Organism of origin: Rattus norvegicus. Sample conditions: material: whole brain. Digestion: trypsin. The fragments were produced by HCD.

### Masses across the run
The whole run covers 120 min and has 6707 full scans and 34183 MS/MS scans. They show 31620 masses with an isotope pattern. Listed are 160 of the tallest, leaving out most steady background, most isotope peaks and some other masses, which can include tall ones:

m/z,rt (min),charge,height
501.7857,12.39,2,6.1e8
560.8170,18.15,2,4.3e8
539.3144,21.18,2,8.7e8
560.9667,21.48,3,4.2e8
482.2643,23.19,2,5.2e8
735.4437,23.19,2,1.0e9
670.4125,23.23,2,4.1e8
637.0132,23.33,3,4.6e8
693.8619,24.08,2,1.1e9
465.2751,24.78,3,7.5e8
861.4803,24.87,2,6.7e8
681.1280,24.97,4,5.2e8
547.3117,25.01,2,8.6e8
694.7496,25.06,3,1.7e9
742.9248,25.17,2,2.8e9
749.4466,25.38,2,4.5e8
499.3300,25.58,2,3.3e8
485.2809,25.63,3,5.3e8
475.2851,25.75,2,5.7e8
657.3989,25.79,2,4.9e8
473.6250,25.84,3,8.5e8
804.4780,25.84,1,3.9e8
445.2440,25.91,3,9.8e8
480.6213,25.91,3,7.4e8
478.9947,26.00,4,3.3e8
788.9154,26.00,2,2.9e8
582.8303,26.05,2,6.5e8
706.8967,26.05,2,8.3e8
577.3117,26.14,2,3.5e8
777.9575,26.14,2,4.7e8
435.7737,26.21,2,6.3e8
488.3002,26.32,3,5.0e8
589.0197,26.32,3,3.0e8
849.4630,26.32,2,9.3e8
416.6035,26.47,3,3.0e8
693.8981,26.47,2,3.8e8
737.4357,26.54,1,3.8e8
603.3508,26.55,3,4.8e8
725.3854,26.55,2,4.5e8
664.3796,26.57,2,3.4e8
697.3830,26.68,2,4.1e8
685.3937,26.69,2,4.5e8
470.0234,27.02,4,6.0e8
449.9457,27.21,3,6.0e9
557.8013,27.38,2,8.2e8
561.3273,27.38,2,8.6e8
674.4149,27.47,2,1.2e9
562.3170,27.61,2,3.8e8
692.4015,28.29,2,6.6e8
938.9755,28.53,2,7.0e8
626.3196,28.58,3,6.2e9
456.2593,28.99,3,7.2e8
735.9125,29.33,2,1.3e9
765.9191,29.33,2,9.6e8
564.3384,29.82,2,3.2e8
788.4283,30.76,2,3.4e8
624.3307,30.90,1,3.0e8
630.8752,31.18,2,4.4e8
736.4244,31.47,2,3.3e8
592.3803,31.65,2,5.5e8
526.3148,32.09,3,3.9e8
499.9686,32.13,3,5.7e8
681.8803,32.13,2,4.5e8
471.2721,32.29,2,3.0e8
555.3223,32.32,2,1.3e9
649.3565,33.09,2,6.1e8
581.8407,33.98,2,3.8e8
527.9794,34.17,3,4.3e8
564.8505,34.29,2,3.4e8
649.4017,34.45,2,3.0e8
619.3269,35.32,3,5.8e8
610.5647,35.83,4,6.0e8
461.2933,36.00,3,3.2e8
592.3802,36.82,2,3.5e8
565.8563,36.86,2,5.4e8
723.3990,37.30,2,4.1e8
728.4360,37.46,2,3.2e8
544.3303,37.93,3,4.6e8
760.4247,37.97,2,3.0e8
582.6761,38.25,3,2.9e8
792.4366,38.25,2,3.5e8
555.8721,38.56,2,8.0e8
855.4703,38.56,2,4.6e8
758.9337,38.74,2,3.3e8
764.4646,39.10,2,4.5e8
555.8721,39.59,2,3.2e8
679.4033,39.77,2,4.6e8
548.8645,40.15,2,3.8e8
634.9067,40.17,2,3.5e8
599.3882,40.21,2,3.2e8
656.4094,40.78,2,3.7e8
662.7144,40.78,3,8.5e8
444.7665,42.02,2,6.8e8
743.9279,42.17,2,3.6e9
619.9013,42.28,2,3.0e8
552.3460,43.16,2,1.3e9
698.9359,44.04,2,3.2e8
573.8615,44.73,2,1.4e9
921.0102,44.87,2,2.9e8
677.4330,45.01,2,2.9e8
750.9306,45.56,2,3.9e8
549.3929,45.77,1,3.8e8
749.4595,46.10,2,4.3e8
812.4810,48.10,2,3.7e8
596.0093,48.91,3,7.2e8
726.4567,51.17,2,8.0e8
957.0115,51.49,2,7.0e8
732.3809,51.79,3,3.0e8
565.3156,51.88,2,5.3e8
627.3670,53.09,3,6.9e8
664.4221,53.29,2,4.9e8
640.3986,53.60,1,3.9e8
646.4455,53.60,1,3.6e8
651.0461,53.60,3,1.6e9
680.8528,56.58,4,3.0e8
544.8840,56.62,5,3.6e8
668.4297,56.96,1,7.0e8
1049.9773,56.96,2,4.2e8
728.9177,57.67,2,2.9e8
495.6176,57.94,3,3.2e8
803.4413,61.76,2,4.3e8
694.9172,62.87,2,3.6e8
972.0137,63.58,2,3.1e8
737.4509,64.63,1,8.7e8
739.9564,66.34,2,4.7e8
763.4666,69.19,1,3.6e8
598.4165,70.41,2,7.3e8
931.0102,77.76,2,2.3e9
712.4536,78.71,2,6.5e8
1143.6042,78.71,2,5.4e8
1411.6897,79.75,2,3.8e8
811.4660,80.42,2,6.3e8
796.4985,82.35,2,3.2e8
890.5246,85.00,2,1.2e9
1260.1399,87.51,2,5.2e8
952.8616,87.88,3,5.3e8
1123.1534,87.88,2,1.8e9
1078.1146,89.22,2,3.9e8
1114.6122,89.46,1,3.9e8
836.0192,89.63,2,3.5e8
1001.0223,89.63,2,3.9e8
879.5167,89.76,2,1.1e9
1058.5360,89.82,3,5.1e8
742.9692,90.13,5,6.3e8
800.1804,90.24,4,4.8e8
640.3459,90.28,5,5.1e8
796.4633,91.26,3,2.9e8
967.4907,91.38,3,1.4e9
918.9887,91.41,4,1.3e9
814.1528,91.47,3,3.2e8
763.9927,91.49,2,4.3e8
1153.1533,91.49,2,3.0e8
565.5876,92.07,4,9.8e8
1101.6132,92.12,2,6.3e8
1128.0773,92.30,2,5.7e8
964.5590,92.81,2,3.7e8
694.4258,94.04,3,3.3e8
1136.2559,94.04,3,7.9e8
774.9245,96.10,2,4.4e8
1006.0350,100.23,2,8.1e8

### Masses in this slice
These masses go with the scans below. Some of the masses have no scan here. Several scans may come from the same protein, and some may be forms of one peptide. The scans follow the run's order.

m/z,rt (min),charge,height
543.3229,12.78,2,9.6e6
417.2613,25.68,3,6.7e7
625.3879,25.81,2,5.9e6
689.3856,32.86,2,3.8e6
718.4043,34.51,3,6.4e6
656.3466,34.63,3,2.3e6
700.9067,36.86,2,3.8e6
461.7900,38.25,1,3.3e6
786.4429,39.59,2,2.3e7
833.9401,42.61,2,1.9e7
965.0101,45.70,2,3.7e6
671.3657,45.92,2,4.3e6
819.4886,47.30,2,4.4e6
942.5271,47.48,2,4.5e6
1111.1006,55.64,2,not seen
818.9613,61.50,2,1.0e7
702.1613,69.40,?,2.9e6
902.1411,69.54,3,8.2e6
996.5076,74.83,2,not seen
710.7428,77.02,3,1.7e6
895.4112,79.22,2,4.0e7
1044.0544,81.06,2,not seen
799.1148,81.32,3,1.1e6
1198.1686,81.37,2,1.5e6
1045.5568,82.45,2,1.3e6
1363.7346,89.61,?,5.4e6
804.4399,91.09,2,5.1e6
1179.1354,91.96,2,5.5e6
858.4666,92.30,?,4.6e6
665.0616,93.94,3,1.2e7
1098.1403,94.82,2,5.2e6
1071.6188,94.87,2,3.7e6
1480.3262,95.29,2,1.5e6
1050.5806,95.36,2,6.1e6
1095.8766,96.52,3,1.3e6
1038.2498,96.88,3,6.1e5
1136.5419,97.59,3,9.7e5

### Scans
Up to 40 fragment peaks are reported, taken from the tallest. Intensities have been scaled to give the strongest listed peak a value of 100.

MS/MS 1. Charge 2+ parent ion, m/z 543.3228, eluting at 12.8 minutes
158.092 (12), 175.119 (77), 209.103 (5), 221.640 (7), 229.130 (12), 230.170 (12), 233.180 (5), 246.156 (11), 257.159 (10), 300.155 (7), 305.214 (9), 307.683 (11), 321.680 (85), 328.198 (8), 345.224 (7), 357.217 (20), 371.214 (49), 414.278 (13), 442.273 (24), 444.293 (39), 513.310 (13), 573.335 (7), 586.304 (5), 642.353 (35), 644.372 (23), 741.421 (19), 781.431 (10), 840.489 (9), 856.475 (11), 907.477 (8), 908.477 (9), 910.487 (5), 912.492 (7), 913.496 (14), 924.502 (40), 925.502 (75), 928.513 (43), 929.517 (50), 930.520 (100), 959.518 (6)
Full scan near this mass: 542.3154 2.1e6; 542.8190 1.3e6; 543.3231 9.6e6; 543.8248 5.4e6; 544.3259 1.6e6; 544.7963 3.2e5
Peak assignments:
175.119,y1
371.214,b4++
444.293,y4
642.353,b3
442.273,b1
644.372,y6
741.421,b4
513.310,b2
414.278,a1
158.092,y1-NH3
229.130,y2-NH3
246.156,y2
840.489,b5
305.214,cleaved tag
328.198,y3-NH3
345.224,y3
300.155,AEV internal
573.335,y5
Peptide call: [+304.2071]-HAEVVAR (prob. 0.99)

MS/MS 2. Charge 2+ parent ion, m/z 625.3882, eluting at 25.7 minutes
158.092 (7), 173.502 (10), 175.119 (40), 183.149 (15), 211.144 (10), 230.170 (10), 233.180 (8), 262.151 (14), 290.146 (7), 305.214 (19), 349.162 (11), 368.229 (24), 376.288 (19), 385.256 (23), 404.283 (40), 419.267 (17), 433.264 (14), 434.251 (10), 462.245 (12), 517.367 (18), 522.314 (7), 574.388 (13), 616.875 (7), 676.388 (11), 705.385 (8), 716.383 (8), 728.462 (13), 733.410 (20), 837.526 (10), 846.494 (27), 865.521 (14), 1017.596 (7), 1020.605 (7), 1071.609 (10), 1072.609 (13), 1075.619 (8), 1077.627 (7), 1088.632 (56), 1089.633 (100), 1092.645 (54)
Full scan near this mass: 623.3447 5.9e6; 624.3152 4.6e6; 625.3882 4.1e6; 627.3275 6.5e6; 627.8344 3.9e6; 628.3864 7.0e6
Peak assignments:
404.283,b1
175.119,y1
846.494,y8
368.229,y3-NH3
385.256,y3
733.410,y7
376.288,a1
305.214,cleaved tag
517.367,b2
183.149,PI-CO internal
433.264,b6++
865.521,b6
728.462,b5
574.388,b3
349.162,GPGH internal
676.388,y6
211.144,PI internal
837.526,a6
716.383,y7-NH3
522.314,y4
158.092,y1-NH3
616.875,parent-NH3++
Peptide call: [+304.2071]-VIGPGHPIR (prob. 0.99)

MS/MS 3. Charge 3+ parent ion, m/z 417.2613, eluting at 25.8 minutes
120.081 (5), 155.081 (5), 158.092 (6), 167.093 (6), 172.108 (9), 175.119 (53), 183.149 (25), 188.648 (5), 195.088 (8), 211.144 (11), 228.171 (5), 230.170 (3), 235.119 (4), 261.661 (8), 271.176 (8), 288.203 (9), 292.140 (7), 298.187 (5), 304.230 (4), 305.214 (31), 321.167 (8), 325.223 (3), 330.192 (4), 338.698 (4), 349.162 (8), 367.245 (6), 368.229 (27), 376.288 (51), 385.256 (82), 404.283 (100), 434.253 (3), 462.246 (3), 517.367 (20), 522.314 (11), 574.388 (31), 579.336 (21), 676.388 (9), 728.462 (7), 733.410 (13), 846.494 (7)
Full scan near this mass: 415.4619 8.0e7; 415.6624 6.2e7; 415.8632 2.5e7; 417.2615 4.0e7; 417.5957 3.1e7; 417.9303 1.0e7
Same neutral mass as scan 2, at another charge and at about the same time. Recurring here: that scan's b3, b5, y1, y3, y4, y6, y7 and y8.
Peak assignments:
404.283,b1
385.256,y3
175.119,y1
376.288,a1
574.388,b3
305.214,cleaved tag
368.229,y3-NH3
183.149,PI-CO internal
579.336,y5
517.367,b2
733.410,y7
522.314,y4
211.144,PI internal
288.203,y2
676.388,y6
271.176,y2-NH3
261.661,y4++
349.162,GPGH internal
195.088,GH internal
846.494,y8
292.140,PGH internal
728.462,b5
158.092,y1-NH3
167.093,GH-CO internal
367.245,y3-H2O
155.081,GP internal
235.119,HP internal
338.698,y6++
Peptide call: [+304.2071]-VIGPGHPIR (prob. 0.99)

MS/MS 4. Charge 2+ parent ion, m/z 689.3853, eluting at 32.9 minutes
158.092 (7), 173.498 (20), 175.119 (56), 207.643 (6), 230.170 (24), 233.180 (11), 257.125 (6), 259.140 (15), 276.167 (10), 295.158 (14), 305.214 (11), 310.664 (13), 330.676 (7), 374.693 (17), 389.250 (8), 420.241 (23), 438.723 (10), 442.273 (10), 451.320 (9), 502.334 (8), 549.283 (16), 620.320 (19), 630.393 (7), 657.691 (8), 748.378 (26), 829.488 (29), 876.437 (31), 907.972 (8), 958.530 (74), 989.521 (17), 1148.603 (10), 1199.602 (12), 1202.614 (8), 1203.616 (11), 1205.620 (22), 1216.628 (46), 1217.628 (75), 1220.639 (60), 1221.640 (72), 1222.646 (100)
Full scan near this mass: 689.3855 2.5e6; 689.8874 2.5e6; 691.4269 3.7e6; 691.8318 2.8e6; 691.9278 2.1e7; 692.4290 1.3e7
Peak assignments:
958.530,y8
175.119,y1
876.437,b5
829.488,y7
748.378,b4
420.241,b1
620.320,b3
989.521,b6
549.283,b2
259.140,y2-NH3
305.214,cleaved tag
276.167,y2
502.334,y4
389.250,y3
630.393,y5
158.092,y1-NH3
Peptide call: [+304.2071]-DEAQQLITR (prob. 0.99)

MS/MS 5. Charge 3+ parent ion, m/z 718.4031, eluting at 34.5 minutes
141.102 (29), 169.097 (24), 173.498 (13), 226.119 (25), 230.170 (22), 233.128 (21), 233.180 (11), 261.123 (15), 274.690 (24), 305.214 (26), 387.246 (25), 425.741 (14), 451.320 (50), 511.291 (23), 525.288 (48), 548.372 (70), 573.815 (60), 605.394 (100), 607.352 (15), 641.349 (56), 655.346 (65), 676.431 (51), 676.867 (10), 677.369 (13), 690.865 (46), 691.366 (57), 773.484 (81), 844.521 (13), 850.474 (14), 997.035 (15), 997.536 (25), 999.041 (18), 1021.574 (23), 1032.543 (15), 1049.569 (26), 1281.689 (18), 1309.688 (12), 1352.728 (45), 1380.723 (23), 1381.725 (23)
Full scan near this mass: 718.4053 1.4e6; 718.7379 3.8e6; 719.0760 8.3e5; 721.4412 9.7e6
Peak assignments:
605.394,y3
773.484,y5
548.372,y2
655.346,b8++
573.815,b7++
691.366,b9++ iso1
676.431,y4
451.320,y1
525.288,b6++
690.865,b9++
1352.728,a9
141.102,AP-CO internal
305.214,cleaved tag
1049.569,b6
226.119,QP internal
387.246,y5++
169.097,AP internal
274.690,y2++
1381.725,b9 iso1
1021.574,a6
1380.723,b9
233.128,PY-CO internal
1281.689,a8
607.352,b2-NH3
261.123,PY internal
1032.543,b6-NH3
425.741,b4++
850.474,b4
844.521,y6
1309.688,b8
Peptide call: [+304.2071]-YRPEAQPYAPAGPK[+304.2071] (prob. 0.99)

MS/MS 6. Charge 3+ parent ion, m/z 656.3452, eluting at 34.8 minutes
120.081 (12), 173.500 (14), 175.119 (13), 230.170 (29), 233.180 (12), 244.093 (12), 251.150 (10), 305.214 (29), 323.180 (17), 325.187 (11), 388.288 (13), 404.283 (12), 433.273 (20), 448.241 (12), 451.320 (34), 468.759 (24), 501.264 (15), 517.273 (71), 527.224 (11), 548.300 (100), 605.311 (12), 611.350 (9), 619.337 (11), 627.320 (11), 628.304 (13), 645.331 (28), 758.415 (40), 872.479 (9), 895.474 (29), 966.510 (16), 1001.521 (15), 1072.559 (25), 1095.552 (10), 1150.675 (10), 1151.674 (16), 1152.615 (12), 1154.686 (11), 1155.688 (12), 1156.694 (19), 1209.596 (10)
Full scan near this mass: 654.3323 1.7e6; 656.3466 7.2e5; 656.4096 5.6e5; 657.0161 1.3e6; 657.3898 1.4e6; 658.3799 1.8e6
Peak assignments:
548.300,b2
517.273,y5
758.415,y7
895.474,y8
305.214,cleaved tag
645.331,y6
1072.559,b7
433.273,b1
966.510,y9
1001.521,b6
628.304,y6-NH3
175.119,y1
244.093,NE internal
605.311,b8++
448.241,y8++
627.320,y6-H2O
325.187,PLN internal
1095.552,y10
251.150,HL internal
872.479,b5
Peptide call: [+304.2071]-QDPLNEAHLQPTSGR (prob. 0.99)

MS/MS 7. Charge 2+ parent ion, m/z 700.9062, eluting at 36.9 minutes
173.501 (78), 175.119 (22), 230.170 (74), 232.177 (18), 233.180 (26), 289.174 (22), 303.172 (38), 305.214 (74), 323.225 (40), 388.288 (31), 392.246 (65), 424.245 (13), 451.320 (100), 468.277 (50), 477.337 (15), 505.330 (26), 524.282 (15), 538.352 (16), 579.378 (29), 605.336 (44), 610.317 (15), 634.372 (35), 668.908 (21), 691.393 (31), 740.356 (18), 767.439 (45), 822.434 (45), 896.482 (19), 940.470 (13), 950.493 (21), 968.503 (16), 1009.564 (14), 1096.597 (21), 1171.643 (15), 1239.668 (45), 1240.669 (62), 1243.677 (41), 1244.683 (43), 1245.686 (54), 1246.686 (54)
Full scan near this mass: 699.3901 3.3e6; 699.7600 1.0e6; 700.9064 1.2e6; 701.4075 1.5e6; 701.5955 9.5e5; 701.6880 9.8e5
Peak assignments:
451.320,y1
305.214,cleaved tag
392.246,b1
767.439,y4
822.434,b5
634.372,b3
691.393,b4
579.378,y2
505.330,b2
950.493,b6
896.482,y5
477.337,a2
1009.564,y6
Peptide call: [+304.2071]-SLEGMQK[+304.2071] (prob. 0.99)

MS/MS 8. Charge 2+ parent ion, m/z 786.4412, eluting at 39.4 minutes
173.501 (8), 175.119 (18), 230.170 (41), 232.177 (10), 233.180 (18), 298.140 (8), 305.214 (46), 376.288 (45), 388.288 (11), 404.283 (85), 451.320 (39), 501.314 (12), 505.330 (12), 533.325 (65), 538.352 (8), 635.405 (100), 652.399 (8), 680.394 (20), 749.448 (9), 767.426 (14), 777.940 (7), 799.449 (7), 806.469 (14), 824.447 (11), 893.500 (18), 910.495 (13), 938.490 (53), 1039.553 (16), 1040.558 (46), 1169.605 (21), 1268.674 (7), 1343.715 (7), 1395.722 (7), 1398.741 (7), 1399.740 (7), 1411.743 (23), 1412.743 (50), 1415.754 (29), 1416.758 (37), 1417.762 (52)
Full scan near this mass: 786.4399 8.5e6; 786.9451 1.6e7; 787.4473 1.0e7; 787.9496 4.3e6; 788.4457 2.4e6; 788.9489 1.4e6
Peak assignments:
404.283,b1
533.325,b2
305.214,cleaved tag
376.288,a1
175.119,y1
1039.553,y11
505.330,a2
501.314,y5
298.140,PAE internal
Peptide call: [+304.2071]-VEPGSPAEAAALR (prob. 0.90)
Likely interfering peptide: [+304.2071]-VEFSGNPSK[+304.2071] [z=2] - y1 451.320, y2 538.352, y3 635.405, b3 680.394, y4 749.448, b4 767.426, y5 806.469, b5 824.447, y6 893.500, b6 938.490, y8 1169.605

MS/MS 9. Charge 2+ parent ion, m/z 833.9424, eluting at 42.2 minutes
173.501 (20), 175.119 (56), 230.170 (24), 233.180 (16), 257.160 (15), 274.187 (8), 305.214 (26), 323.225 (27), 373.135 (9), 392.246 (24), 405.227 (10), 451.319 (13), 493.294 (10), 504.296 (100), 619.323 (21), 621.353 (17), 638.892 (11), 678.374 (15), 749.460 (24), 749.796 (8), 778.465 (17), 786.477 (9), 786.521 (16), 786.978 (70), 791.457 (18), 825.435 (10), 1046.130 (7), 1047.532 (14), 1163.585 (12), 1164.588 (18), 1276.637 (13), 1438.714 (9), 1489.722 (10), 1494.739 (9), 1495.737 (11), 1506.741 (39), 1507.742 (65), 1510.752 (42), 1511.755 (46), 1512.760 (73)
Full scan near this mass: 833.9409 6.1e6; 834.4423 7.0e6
Peak assignments:
504.296,y4
175.119,y1
305.214,cleaved tag
392.246,b1
619.323,y5
791.457,b5
621.353,b3
678.374,b4
257.160,y2-NH3
1163.585,b8
493.294,b2
825.435,parent-NH3++
405.227,y3
373.135,QED internal
274.187,y2
Peptide call: [+304.2071]-STQGLQEDVMVR (prob. 0.99)

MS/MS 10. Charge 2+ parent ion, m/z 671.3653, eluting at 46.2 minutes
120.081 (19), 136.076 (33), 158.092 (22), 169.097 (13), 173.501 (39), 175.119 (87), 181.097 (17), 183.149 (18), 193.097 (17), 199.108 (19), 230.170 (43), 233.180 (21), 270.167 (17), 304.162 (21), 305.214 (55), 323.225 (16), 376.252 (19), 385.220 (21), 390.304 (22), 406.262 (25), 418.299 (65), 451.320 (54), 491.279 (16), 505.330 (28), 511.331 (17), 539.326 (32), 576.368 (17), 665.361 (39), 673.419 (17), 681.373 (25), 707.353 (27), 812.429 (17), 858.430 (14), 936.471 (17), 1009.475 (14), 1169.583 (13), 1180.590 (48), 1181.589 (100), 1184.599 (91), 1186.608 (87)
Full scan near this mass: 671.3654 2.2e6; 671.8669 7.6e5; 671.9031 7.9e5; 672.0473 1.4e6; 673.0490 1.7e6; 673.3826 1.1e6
Peak assignments:
175.119,y1
305.214,cleaved tag
665.361,b3
505.330,b2
406.262,b1
158.092,y1-NH3
385.220,y3-NH3
120.081,imm(F)
936.471,y7
812.429,b4
Peptide call: [+304.2071]-TVC[+57.0215]FQNLR (prob. 0.99)

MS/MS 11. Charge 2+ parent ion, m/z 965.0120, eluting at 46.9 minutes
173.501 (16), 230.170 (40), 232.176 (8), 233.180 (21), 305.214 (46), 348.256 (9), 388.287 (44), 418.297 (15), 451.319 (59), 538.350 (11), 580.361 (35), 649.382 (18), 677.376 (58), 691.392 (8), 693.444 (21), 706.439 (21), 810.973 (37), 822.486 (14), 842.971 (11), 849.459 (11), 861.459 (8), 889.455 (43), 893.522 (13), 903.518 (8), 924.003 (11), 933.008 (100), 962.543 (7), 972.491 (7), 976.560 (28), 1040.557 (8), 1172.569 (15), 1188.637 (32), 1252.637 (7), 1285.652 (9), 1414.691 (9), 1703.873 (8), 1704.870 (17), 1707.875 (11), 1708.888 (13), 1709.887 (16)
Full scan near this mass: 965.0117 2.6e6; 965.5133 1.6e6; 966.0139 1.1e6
Peak assignments:
933.008,parent-CH4SO++
451.319,y1
677.376,b3
305.214,cleaved tag
889.455,b5
810.973,y9-CH4SO++
580.361,y2
1188.637,y8-CH4SO
976.560,y6-CH4SO
693.444,y3
649.382,a3
1172.569,b8-CH4SO
822.486,y4
893.522,y5
842.971,y9++
1285.652,b9-CH4SO
1414.691,b10-CH4SO
1040.557,y6
861.459,a5
972.491,b6-CH4SO
1252.637,y8
Peptide call: [+42.0106]-SDK[+304.2071]PDM[+15.9949]AEIEK[+304.2071] (prob. 0.99)

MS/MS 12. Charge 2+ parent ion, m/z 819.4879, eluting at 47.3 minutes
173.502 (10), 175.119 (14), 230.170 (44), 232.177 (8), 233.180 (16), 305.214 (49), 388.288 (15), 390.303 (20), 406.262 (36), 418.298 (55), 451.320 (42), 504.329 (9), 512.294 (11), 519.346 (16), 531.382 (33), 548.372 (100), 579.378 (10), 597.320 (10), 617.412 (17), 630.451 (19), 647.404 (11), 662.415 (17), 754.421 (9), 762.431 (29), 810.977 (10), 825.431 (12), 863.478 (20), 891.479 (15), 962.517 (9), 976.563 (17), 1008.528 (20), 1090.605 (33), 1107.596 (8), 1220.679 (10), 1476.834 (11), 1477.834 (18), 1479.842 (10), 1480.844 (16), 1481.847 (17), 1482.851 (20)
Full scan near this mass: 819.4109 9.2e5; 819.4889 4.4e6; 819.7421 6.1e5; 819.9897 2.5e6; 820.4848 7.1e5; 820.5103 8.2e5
Peak assignments:
548.372,y2
305.214,cleaved tag
451.320,y1
406.262,b1
1090.605,b7
762.431,b4
863.478,b5
662.415,y3
976.563,b6
519.346,b2
647.404,b3
810.977,parent-NH3++
Peptide call: [+304.2071]-TIQDTLNPK[+304.2071] (prob. 0.50) / [+304.2071]-TLQDTLNPK[+304.2071] (prob. 0.50)

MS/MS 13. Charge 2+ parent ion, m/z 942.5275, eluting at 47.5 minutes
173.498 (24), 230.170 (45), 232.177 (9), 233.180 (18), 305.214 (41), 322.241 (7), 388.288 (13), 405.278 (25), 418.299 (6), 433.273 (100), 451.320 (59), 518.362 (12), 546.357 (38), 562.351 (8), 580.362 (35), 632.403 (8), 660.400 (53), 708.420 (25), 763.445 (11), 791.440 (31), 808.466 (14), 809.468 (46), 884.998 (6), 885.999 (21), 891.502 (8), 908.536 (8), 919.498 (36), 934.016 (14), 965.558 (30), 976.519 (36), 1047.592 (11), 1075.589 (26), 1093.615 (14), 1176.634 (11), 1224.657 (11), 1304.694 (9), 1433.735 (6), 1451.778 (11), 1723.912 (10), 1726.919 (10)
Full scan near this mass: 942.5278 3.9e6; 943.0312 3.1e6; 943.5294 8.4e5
Peak assignments:
433.273,b1
451.320,y1
660.400,b3
809.468,y4
305.214,cleaved tag
546.357,b2
976.519,b6
919.498,b5
580.362,y2
791.440,b4
965.558,y6
1075.589,b7
405.278,a1
708.420,y3
1093.615,y7
934.016,parent-NH3++
518.362,a2
1451.778,y10
1224.657,y8
763.445,a4
1176.634,b8
1047.592,a7
1304.694,b9
908.536,y5
632.403,a3
891.502,y5-NH3
562.351,y2-H2O
1433.735,b10
Peptide call: [+304.2071]-QLNMQGVTQEK[+304.2071] (prob. 0.99)

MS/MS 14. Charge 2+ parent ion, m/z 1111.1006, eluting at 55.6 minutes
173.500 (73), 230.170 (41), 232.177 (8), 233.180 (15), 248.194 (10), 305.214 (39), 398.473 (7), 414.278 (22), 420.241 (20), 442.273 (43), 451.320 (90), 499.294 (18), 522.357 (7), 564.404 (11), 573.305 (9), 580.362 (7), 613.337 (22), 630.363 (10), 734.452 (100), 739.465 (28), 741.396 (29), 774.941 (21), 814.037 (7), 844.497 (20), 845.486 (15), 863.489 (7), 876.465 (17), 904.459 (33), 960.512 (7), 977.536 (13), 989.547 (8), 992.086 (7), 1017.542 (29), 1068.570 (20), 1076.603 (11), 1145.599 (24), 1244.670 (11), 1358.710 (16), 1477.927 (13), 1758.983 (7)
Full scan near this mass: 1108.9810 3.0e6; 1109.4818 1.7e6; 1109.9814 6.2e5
Peak assignments:
734.452,y3
451.320,y1
442.273,b1
305.214,cleaved tag
904.459,b5
1017.542,b6
741.396,b4
1145.599,b7
414.278,a1
613.337,b3
499.294,b2
876.465,a5
1358.710,b9
845.486,y4-H2O
977.536,y5
1244.670,b8
1076.603,y6
573.305,b7++
989.547,a6
960.512,y5-NH3
863.489,y4
Peptide call: [+304.2071]-HGNQYIQVNEPWK[+304.2071] (prob. 0.99)

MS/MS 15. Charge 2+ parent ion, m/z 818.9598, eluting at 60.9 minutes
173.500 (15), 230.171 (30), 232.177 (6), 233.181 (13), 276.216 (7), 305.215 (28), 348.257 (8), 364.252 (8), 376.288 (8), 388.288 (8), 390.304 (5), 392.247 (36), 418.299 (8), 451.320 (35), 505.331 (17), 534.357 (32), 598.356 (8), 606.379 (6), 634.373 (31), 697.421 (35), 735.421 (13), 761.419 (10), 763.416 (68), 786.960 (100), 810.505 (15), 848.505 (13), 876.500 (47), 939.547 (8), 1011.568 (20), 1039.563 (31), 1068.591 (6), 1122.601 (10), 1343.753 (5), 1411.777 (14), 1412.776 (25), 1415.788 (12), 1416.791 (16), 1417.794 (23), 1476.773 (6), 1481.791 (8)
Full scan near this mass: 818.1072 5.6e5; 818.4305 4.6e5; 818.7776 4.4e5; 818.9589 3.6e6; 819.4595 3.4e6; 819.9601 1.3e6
Peak assignments:
786.960,parent-CH4SO++
763.416,b4
876.500,b5
392.247,b1
451.320,y1
697.421,y3-CH4SO
534.357,y2-CH4SO
634.373,b3
1039.563,b6
305.215,cleaved tag
1011.568,a6
505.331,b2
810.505,y4-CH4SO
848.505,a5
735.421,a4
761.419,y3
1122.601,b7-CH4SO
598.356,y2
939.547,y5-CH4SO
364.252,a1
606.379,a3
1068.591,y6-CH4SO
Peptide call: [+304.2071]-SLEEIYM[+15.9949]K[+304.2071] (prob. 0.99)

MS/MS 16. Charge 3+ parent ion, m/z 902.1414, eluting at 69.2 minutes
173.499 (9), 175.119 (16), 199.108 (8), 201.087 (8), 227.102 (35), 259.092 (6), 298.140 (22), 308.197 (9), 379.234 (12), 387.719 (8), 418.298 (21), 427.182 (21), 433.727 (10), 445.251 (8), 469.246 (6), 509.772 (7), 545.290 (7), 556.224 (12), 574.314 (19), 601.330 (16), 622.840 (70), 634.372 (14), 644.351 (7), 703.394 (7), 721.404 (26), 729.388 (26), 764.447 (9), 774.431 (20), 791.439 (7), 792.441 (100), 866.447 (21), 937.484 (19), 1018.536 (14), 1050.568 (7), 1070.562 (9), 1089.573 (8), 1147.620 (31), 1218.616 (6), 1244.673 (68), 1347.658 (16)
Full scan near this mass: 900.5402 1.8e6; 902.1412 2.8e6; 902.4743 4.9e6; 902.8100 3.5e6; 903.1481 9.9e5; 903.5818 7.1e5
Peak assignments:
792.441,b5
622.840,y12++
1244.673,y12
227.102,PE internal
1147.620,y11
721.404,b4
729.388,y7
298.140,APE internal
427.182,PEAE internal
866.447,y8
418.298,b1
774.431,b5-H2O
574.314,y11++
937.484,y9
175.119,y1
1347.658,b10
601.330,y5
634.372,b3
1018.536,b7
556.224,PEAEE internal
379.234,PPIA internal
433.727,y8++
764.447,a5
308.197,LPP internal
199.108,PE-CO internal
1089.573,b8
201.087,EA internal
703.394,b4-H2O
1050.568,y10
1218.616,b9
259.092,EE internal
469.246,y9++
Peptide call: [+304.2071]-ISESAPEAEELPPIAHGAPITDR (prob. 0.99)

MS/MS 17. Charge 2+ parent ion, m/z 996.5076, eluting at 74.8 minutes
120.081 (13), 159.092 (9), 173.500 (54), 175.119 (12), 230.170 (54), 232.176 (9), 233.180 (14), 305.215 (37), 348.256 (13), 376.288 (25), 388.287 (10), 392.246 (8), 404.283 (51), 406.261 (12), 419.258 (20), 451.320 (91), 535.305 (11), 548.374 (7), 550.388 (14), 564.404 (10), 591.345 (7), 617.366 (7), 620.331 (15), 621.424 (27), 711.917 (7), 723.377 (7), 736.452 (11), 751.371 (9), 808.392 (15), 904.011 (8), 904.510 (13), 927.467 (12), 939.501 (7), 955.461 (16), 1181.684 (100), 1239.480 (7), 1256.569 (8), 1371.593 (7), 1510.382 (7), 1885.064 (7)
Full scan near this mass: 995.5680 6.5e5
Peak assignments:
451.320,y1
305.215,cleaved tag
621.424,y3
419.258,b1
955.461,b6
620.331,b3
808.392,b5
550.388,y2
120.081,imm(F)
927.467,a6
736.452,y4
159.092,imm(W)
751.371,b4
1256.569,b8
723.377,a4
1371.593,b9
Peptide call: [+304.2071]-NSNMGFWDDAVK[+304.2071] (prob. 0.99)

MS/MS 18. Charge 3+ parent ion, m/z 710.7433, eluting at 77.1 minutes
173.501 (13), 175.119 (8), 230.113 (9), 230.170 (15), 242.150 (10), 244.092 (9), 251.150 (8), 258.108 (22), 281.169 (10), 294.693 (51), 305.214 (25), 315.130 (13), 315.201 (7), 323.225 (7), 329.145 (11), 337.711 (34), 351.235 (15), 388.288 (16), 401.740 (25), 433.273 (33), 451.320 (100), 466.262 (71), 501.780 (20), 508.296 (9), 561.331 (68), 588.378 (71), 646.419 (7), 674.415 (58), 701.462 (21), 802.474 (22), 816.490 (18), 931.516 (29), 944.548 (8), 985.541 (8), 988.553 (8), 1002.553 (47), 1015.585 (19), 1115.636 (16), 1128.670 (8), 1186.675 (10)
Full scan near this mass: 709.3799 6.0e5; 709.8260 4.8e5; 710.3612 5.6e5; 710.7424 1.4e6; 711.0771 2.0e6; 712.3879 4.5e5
Peak assignments:
451.320,y1
588.378,y2
561.331,b2
674.415,b3
294.693,y2++
1002.553,b6
433.273,b1
931.516,b5
305.214,cleaved tag
258.108,QE internal
802.474,b4
701.462,y3
1015.585,y6
816.490,y4
1115.636,b7
351.235,y3++
315.130,AQD internal
329.145,QEA internal
1186.675,b8
242.150,QL internal
508.296,y6++
230.113,QE-CO internal
244.092,QD internal
944.548,y5
251.150,LH internal
1128.670,y7
646.419,a3
Peptide call: [+304.2071]-QQLQEALAQDLHK[+304.2071] (prob. 0.99)

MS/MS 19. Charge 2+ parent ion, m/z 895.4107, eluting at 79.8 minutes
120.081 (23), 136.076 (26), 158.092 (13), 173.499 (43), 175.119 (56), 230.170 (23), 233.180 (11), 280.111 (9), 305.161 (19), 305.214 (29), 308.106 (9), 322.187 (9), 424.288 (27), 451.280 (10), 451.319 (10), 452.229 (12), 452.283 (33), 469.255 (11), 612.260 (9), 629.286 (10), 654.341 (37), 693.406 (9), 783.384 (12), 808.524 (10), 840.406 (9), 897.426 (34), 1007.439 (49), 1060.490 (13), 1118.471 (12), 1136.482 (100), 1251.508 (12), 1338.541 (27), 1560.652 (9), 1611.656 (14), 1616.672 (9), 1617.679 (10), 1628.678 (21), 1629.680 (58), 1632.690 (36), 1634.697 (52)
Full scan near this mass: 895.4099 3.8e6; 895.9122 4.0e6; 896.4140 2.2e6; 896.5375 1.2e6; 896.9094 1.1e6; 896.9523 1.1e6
Peak assignments:
1136.482,y9
175.119,y1
1007.439,y8
654.341,b3
897.426,b6
452.283,b1
305.214,cleaved tag
1338.541,y11
424.288,a1
136.076,imm(Y)
120.081,imm(F)
305.161,y2-NH3
158.092,y1-NH3
1060.490,b7
783.384,b4
452.229,y3-NH3
1251.508,y10
1118.471,y9-H2O
469.255,y3
629.286,y4
308.106,C[+57.0215]F internal
612.260,y4-NH3
280.111,C[+57.0215]F-CO internal
840.406,b5
322.187,y2
Peptide call: [+304.2071]-FSDEGGYTC[+57.0215]FFR (prob. 0.99)

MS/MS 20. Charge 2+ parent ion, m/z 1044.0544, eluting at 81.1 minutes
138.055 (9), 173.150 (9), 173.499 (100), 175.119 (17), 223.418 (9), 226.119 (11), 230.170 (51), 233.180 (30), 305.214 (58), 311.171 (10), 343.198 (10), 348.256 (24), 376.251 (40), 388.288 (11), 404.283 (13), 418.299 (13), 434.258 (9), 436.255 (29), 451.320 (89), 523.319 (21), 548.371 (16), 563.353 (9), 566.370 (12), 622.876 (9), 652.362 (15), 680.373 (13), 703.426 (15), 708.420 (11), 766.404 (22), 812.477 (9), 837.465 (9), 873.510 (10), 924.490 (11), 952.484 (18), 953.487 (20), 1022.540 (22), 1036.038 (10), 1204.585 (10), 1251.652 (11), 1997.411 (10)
Peak assignments:
451.320,y1
305.214,cleaved tag
376.251,b1
348.256,a1
766.404,b4
1022.540,y6
523.319,b2
953.487,b5 iso1
952.484,b5
652.362,b3
708.420,y3
924.490,a5
837.465,y4
Peptide call: [+304.2071]-AFENWLGQEQEK[+304.2071] (prob. 0.99)

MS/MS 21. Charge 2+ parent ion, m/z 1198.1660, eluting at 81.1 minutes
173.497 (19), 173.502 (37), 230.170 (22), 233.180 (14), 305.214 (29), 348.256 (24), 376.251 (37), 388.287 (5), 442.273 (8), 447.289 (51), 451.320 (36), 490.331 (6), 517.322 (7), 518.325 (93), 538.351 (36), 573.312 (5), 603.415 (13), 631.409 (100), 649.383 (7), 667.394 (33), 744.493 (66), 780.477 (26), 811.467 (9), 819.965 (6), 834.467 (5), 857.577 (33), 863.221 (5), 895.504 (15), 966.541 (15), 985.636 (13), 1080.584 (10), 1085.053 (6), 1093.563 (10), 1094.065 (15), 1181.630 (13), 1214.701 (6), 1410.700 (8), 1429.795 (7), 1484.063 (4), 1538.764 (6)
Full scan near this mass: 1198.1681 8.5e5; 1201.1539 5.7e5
Peak assignments:
631.409,b4
518.325,b3
744.493,b5
447.289,b2
376.251,b1
451.320,y1
538.351,y2
857.577,b6
667.394,y3
305.214,cleaved tag
780.477,y4
348.256,a1
895.504,y5
966.541,y6
985.636,b7
1181.630,y8
603.415,a4
1080.584,y7
1410.700,y10
649.383,y3-H2O
1429.795,b11
1538.764,y11
1214.701,b9
490.331,a3
Peptide call: [+304.2071]-AAALLLQNDTNADIESK[+304.2071] (prob. 0.99)

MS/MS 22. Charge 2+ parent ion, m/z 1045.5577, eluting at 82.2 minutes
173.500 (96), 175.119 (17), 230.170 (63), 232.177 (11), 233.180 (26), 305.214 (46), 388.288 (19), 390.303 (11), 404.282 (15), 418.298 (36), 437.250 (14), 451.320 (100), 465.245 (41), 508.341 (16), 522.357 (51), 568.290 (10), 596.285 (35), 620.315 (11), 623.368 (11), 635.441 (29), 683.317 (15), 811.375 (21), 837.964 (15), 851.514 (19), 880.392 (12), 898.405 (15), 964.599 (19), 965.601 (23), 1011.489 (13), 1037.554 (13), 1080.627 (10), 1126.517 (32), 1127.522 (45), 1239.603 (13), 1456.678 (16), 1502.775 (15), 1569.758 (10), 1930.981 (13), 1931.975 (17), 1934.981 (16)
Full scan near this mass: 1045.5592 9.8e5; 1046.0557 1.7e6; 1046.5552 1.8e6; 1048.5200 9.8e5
Peak assignments:
451.320,y1
522.357,y2
305.214,cleaved tag
465.245,b1
596.285,b2
1126.517,b7
635.441,y3
965.601,y6 iso1
811.375,b4
964.599,y6
851.514,y5
898.405,b5
683.317,b3
437.250,a1
1011.489,b6
1239.603,b8
880.392,b5-H2O
568.290,a2
Peptide call: [+304.2071]-C[+57.0215]MSQSLDLSELAK[+304.2071] (prob. 0.99)

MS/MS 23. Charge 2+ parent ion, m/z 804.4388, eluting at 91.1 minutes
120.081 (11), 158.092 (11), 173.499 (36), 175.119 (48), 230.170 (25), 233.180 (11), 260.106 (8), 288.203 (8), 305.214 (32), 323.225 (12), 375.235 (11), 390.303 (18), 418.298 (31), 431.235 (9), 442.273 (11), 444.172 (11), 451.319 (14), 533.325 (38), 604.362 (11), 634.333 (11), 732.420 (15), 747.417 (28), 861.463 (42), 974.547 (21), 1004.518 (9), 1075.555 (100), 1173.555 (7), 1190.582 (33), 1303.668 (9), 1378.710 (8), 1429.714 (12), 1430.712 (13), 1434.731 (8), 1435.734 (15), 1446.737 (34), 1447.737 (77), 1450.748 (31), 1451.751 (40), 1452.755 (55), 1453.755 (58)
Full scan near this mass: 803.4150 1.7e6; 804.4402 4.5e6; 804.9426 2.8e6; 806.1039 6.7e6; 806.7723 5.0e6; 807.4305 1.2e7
Peak assignments:
1075.555,y9
175.119,y1
861.463,b5
533.325,b2
1190.582,y10
305.214,cleaved tag
418.298,b1
747.417,y6
974.547,b6
390.303,a1
732.420,b4
444.172,DAQE internal
604.362,b3
158.092,y1-NH3
634.333,y5
375.235,y3
1004.518,y8
260.106,MQ internal
288.203,y2
1173.555,y10-NH3
Peptide call: [+304.2071]-IDAQEIMQSLR (prob. 0.99)

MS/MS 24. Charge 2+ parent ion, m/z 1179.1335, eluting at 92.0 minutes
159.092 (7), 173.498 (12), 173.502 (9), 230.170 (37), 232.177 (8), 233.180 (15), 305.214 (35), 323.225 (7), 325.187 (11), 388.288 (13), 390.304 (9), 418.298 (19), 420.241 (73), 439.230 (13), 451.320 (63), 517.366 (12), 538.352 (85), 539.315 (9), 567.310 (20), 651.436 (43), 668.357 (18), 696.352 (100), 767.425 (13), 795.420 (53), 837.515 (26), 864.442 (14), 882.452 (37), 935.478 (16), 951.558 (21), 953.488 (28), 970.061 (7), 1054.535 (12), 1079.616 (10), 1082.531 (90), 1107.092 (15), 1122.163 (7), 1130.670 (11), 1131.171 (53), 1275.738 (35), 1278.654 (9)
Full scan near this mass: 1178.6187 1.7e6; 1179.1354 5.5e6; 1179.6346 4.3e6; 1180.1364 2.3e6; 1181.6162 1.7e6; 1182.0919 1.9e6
Peak assignments:
696.352,b3
1082.531,b7
538.352,y2
420.241,b1
451.320,y1
795.420,b4
651.436,y3
882.452,b5
1275.738,y8
305.214,cleaved tag
953.488,b6
837.515,y4
951.558,y5
567.310,b2
668.357,a3
935.478,b6-H2O
864.442,b5-H2O
767.425,a4
439.230,PVQN internal
1054.535,a7
325.187,PVQ internal
1079.616,y6
1278.654,b9
539.315,a2
159.092,imm(W)
Peptide call: [+304.2071]-DFEVSAEPVQNWLSK[+304.2071] (prob. 0.99)

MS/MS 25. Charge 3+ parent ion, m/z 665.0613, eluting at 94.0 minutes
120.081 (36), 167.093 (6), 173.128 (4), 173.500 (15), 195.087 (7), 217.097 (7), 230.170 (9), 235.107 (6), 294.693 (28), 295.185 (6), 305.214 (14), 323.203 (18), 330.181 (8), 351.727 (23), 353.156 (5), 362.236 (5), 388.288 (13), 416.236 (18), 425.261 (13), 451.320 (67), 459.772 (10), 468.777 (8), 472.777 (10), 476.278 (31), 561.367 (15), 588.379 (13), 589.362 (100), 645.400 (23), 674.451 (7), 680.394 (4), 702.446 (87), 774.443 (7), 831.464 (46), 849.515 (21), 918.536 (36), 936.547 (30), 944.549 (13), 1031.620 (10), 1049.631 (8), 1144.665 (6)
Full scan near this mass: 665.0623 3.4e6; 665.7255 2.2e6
Peak assignments:
589.362,b3
702.446,b4
451.320,y1
831.464,y5
120.081,imm(F)
918.536,b6-H2O
476.278,b2
936.547,b6
294.693,y2++
645.400,y3
849.515,b5
416.236,y5++
323.203,y3++
561.367,a3
305.214,cleaved tag
588.379,y2
944.549,y6
1031.620,b7-H2O
472.777,y6++
1049.631,b7
774.443,y4
217.097,FS-H2O internal
674.451,a4
195.087,GH internal
235.107,FS internal
1144.665,y8
167.093,GH-CO internal
362.236,b1
Peptide call: [+304.2071]-GNLLFSLIGEGHK[+304.2071] (prob. 0.99)

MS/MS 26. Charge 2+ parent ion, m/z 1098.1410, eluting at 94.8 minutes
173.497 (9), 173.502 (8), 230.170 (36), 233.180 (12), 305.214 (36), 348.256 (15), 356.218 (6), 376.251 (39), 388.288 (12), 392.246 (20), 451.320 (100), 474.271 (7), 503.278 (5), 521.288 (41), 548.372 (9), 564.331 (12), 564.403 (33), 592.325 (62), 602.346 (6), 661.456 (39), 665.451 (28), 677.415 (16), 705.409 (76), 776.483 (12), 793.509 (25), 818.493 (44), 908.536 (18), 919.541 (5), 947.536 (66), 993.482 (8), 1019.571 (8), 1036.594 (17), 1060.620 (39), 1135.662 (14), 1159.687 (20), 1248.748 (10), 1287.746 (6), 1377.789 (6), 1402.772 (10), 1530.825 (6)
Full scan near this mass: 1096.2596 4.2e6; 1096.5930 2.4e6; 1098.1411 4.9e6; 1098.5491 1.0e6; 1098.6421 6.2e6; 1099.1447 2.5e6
Peak assignments:
451.320,y1
705.409,b4
947.536,b6
592.325,b3
818.493,b5
521.288,b2
1060.620,b7
305.214,cleaved tag
564.403,y2
665.451,y3
793.509,y4
1159.687,b8
392.246,b1
908.536,y5
1036.594,y6
677.415,a4
1135.662,y7
564.331,a3
776.483,y4-NH3
1402.772,b10
1248.748,y8
1019.571,y6-NH3
1377.789,y9
1287.746,b9
1530.825,b11
356.218,LLE internal
503.278,b2-H2O
919.541,a6
Peptide call: [+304.2071]-SEALLELVQDQTLK[+304.2071] (prob. 0.99)

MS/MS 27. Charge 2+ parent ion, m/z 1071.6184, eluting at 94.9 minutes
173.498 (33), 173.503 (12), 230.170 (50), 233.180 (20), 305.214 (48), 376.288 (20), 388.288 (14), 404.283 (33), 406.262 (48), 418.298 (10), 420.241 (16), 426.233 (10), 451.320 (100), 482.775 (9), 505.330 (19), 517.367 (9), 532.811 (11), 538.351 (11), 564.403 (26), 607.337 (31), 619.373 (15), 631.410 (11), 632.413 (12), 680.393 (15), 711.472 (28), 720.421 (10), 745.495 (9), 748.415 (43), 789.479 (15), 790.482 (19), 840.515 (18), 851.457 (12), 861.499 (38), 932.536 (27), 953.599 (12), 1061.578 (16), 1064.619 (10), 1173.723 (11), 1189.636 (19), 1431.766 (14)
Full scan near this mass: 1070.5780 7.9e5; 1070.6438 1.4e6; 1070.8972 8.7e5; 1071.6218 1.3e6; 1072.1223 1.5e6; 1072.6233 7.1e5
Peak assignments:
451.320,y1
406.262,b1
305.214,cleaved tag
748.415,b4
861.499,b5
711.472,y3
932.536,b6
564.403,y2
1189.636,b8
505.330,b2
840.515,y4
1061.578,b7
619.373,b3
1431.766,b10
953.599,y5
720.421,a4
Peptide call: [+304.2071]-TVNELAEQLEFIK[+304.2071] (prob. 0.99)

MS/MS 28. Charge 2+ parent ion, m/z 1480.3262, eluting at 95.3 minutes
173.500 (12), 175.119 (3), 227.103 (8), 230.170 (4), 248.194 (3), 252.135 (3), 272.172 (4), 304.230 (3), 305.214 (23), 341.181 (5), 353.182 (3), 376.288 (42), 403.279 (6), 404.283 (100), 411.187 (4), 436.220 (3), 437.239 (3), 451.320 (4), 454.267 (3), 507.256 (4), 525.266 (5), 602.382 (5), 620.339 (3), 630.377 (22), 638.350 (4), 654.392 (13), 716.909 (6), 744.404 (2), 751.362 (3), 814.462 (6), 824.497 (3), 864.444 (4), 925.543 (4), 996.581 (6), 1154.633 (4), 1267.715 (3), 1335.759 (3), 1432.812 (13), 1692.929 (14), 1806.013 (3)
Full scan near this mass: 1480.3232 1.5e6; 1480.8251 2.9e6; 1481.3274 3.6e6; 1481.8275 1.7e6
Peak assignments:
404.283,b1
376.288,a1
305.214,cleaved tag
630.377,b3
1692.929,y16
1432.812,y14
654.392,y6
227.103,PE internal
996.581,y10
814.462,b5
716.909,y14++
602.382,a3
341.181,PATA internal
525.266,PSPATA internal
411.187,PEPS internal
1154.633,b9
272.172,y2
925.543,y9
454.267,PATAL internal
353.182,PSPA internal
1806.013,y17
824.497,y8
1335.759,y13
1267.715,b10
175.119,y1
437.239,PPLE internal
Peptide call: [+304.2071]-VPEPSPATALPYPPLEATGLPSVVPR (prob. 0.99)

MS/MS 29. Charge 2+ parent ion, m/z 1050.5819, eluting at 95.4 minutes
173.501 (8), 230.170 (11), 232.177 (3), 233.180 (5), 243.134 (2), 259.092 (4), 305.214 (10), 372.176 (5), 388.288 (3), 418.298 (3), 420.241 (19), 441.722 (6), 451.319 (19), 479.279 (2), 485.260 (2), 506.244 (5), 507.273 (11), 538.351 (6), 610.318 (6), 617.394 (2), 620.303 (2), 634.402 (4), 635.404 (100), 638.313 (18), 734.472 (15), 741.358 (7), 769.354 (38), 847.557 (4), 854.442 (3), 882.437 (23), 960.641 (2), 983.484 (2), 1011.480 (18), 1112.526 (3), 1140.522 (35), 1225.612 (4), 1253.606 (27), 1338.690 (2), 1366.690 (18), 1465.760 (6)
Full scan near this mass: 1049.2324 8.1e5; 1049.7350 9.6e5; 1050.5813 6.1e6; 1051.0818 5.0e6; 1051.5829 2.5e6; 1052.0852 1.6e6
Peak assignments:
635.404,y3
769.354,b4
1140.522,b7
1253.606,b8
882.437,b5
420.241,b1
451.319,y1
1011.480,b6
638.313,b3
1366.690,b9
734.472,y4
507.273,b2
305.214,cleaved tag
741.358,a4
538.351,y2
610.318,a3
1465.760,b10
372.176,IEE internal
259.092,EE internal
1225.612,a8
847.557,y5
854.442,a5
1112.526,a7
479.279,a2
960.641,y6
243.134,IE internal
617.394,y3-H2O
983.484,a6
485.260,IEEL internal
620.303,b3-H2O
1338.690,a9
Peptide call: [+304.2071]-DSMMIEELLVPSK[+304.2071] (prob. 0.99)

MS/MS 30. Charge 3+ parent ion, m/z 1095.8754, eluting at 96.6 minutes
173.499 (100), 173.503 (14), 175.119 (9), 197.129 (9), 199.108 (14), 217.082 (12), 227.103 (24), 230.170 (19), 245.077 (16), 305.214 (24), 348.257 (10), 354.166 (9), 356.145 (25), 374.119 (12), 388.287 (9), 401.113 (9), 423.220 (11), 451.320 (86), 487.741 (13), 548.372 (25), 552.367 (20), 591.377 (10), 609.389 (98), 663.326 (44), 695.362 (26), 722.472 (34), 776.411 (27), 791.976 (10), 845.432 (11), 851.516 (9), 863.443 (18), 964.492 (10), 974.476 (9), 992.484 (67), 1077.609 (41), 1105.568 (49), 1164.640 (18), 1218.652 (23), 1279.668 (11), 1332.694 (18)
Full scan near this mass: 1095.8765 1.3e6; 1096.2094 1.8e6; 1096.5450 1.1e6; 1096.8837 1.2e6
Peak assignments:
609.389,y3
451.320,y1
992.484,b6
1105.568,b7
663.326,b3
1077.609,y7
722.472,y4
776.411,b4
356.145,PEE internal
227.103,PE internal
305.214,cleaved tag
1218.652,b8
552.367,y2
863.443,b5
1332.694,b9
1164.640,y8
245.077,ED internal
199.108,PE-CO internal
374.119,DEE internal
217.082,SE internal
845.432,b5-H2O
1279.668,y9
591.377,y3-H2O
964.492,a6
974.476,b6-H2O
851.516,y5
Peptide call: [+304.2071]-NEDLSELLNGMDEELDSPEELGTK[+304.2071] (prob. 0.99)

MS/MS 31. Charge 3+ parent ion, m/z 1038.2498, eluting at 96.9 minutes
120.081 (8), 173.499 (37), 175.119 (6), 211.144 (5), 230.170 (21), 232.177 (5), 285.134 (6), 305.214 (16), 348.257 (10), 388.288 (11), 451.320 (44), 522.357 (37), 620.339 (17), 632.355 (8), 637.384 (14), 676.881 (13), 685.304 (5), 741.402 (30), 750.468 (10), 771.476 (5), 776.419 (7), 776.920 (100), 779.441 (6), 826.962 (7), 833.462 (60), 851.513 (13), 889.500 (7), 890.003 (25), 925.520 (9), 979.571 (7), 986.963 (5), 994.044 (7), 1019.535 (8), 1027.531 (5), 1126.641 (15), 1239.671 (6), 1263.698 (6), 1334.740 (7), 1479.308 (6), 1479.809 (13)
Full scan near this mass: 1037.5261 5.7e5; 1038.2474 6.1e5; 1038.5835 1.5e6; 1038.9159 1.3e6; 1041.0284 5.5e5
Peak assignments:
776.920,b8++
833.462,b9++
451.320,y1
522.357,y2
741.402,b7++
890.003,b10++
620.339,b5++
305.214,cleaved tag
1126.641,y7
637.384,y3
851.513,y5
676.881,b6++
750.468,y4
925.520,b11++
632.355,y8++
120.081,imm(F)
1334.740,y9
979.571,y6
994.044,b12++
1239.671,b5
1263.698,y8
285.134,HF internal
Peptide call: [+304.2071]-K[+304.2071]EEEDLEALIAHFQTLDAK[+304.2071] (prob. 0.99)

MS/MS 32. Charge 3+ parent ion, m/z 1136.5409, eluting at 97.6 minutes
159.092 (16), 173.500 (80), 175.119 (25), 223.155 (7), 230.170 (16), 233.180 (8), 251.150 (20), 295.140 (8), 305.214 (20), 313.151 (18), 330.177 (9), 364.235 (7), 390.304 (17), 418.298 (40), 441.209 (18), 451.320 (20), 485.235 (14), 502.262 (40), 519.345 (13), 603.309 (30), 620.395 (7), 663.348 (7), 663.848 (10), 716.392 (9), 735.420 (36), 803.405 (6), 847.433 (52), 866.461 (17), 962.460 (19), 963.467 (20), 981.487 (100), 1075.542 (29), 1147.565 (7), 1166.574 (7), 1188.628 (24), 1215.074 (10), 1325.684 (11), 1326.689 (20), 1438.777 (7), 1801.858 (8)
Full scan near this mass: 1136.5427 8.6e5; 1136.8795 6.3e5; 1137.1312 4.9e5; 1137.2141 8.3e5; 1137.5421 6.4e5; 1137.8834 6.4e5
Peak assignments:
981.487,b6
847.433,y7
502.262,y4
418.298,b1
735.420,b4
603.309,y5
1075.542,y9
175.119,y1
1188.628,y10
251.150,LH internal
305.214,cleaved tag
963.467,y8 iso1
962.460,y8
313.151,PSQ internal
441.209,PSQQ internal
866.461,b5
390.304,a1
159.092,imm(W)
485.235,y4-NH3
519.345,b2
1325.684,y11
663.848,y11++ iso1
1215.074,b18-NH3++
716.392,y6
295.140,PSQ-H2O internal
364.235,LHL internal
620.395,b3
223.155,LH-CO internal
1147.565,b8-H2O
663.348,y11++
1438.777,y12
Peptide call: [+304.2071]-LTTDMDPSQQWC[+57.0215]SDLHLLDMLTPTER (prob. 0.99)

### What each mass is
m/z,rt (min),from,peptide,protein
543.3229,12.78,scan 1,[+304.2071]-HAEVVAR,Nherf2
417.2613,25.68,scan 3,[+304.2071]-VIGPGHPIR,Mog
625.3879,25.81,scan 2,[+304.2071]-VIGPGHPIR,Mog
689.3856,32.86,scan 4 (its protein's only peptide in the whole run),[+304.2071]-DEAQQLITR,Grb14 (rests on one peptide)
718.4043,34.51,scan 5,[+304.2071]-YRPEAQPYAPAGPK[+304.2071],Tjp1
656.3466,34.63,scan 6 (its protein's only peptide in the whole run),[+304.2071]-QDPLNEAHLQPTSGR,C17h5orf24 (rests on one peptide)
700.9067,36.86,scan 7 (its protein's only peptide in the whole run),[+304.2071]-SLEGMQK[+304.2071],Anapc7 (rests on one peptide)
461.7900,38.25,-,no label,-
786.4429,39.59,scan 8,[+304.2071]-VEPGSPAEAAALR,Nherf2
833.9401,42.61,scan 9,[+304.2071]-STQGLQEDVMVR,Akap5
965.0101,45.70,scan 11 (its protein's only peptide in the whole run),[+42.0106]-SDK[+304.2071]PDM[+15.9949]AEIEK[+304.2071],Tmsb4x (rests on one peptide)
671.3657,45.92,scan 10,[+304.2071]-TVC[+57.0215]FQNLR,Cyfip1
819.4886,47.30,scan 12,[+304.2071]-TIQDTLNPK[+304.2071] (I or L uncertain),Itsn1
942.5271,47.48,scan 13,[+304.2071]-QLNMQGVTQEK[+304.2071],Syne1
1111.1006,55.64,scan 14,[+304.2071]-HGNQYIQVNEPWK[+304.2071],Mars1
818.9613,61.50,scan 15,[+304.2071]-SLEEIYM[+15.9949]K[+304.2071],Impact
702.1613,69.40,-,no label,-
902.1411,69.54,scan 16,[+304.2071]-ISESAPEAEELPPIAHGAPITDR,Impact
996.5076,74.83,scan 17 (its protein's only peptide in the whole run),[+304.2071]-NSNMGFWDDAVK[+304.2071],Gigyf2 (rests on one peptide)
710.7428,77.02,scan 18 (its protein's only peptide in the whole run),[+304.2071]-QQLQEALAQDLHK[+304.2071],Aldh3b1 (rests on one peptide)
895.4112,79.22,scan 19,[+304.2071]-FSDEGGYTC[+57.0215]FFR,Mog
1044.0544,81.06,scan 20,[+304.2071]-AFENWLGQEQEK[+304.2071],Syne1
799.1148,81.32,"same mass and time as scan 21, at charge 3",[+304.2071]-AAALLLQNDTNADIESK[+304.2071],Ank3
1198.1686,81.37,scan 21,[+304.2071]-AAALLLQNDTNADIESK[+304.2071],Ank3
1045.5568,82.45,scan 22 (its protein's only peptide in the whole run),[+304.2071]-C[+57.0215]MSQSLDLSELAK[+304.2071],Git1 (rests on one peptide)
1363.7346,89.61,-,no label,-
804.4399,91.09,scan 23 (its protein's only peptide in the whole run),[+304.2071]-IDAQEIMQSLR,Slc25a25 (rests on one peptide)
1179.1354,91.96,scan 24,[+304.2071]-DFEVSAEPVQNWLSK[+304.2071],Syne1
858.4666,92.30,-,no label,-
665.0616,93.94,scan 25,[+304.2071]-GNLLFSLIGEGHK[+304.2071],Nhlrc2
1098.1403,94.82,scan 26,[+304.2071]-SEALLELVQDQTLK[+304.2071],Syne1
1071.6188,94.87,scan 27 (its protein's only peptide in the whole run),[+304.2071]-TVNELAEQLEFIK[+304.2071],Lamb1 (rests on one peptide)
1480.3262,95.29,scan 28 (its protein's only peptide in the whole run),[+304.2071]-VPEPSPATALPYPPLEATGLPSVVPR,Vps37b (rests on one peptide)
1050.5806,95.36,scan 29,[+304.2071]-DSMMIEELLVPSK[+304.2071],Ank3
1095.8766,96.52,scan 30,[+304.2071]-NEDLSELLNGMDEELDSPEELGTK[+304.2071],Ank3
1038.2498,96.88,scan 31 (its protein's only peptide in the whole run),[+304.2071]-K[+304.2071]EEEDLEALIAHFQTLDAK[+304.2071],Klhdc4 (rests on one peptide)
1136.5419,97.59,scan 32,[+304.2071]-LTTDMDPSQQWC[+57.0215]SDLHLLDMLTPTER,Itsn1

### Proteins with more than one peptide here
- Scans 1 and 8: 2 peptides of Na(+)/H(+) exchange regulatory cofactor NHE-RF2 (Nherf2, Q920G2). These scans cover residues 39-51 and 209-215 of its 337 residues.
- Scans 2, 3 and 19: 2 peptides of Myelin-oligodendrocyte glycoprotein (Mog, Q63345). These scans cover residues 32-40 and 117-128 of its 245 residues.
- Scans 12 and 32: 2 peptides of Intersectin-1 (Itsn1, Q9WVE9). These scans cover residues 1203-1228 and 1626-1634 of its 1713 residues.
- Scans 13, 20, 24 and 26: 4 peptides of Spectrin repeat containing nuclear envelope protein 1 (Syne1, A0ABK0LEP2). These scans cover residues 3165-3179, 3491-3502, 3868-3881 and 6190-6200 of its 8820 residues.
- Scans 15 and 16: 2 peptides of Protein IMPACT (Impact, Q5GFD9). These scans cover residues 88-95 and 158-180 of its 317 residues.
- Scans 21, 29 and 30: 3 peptides of Ankyrin-3 (Ank3, O70511). These scans cover residues 217-233, 941-953 and 1105-1128 of its 2622 residues.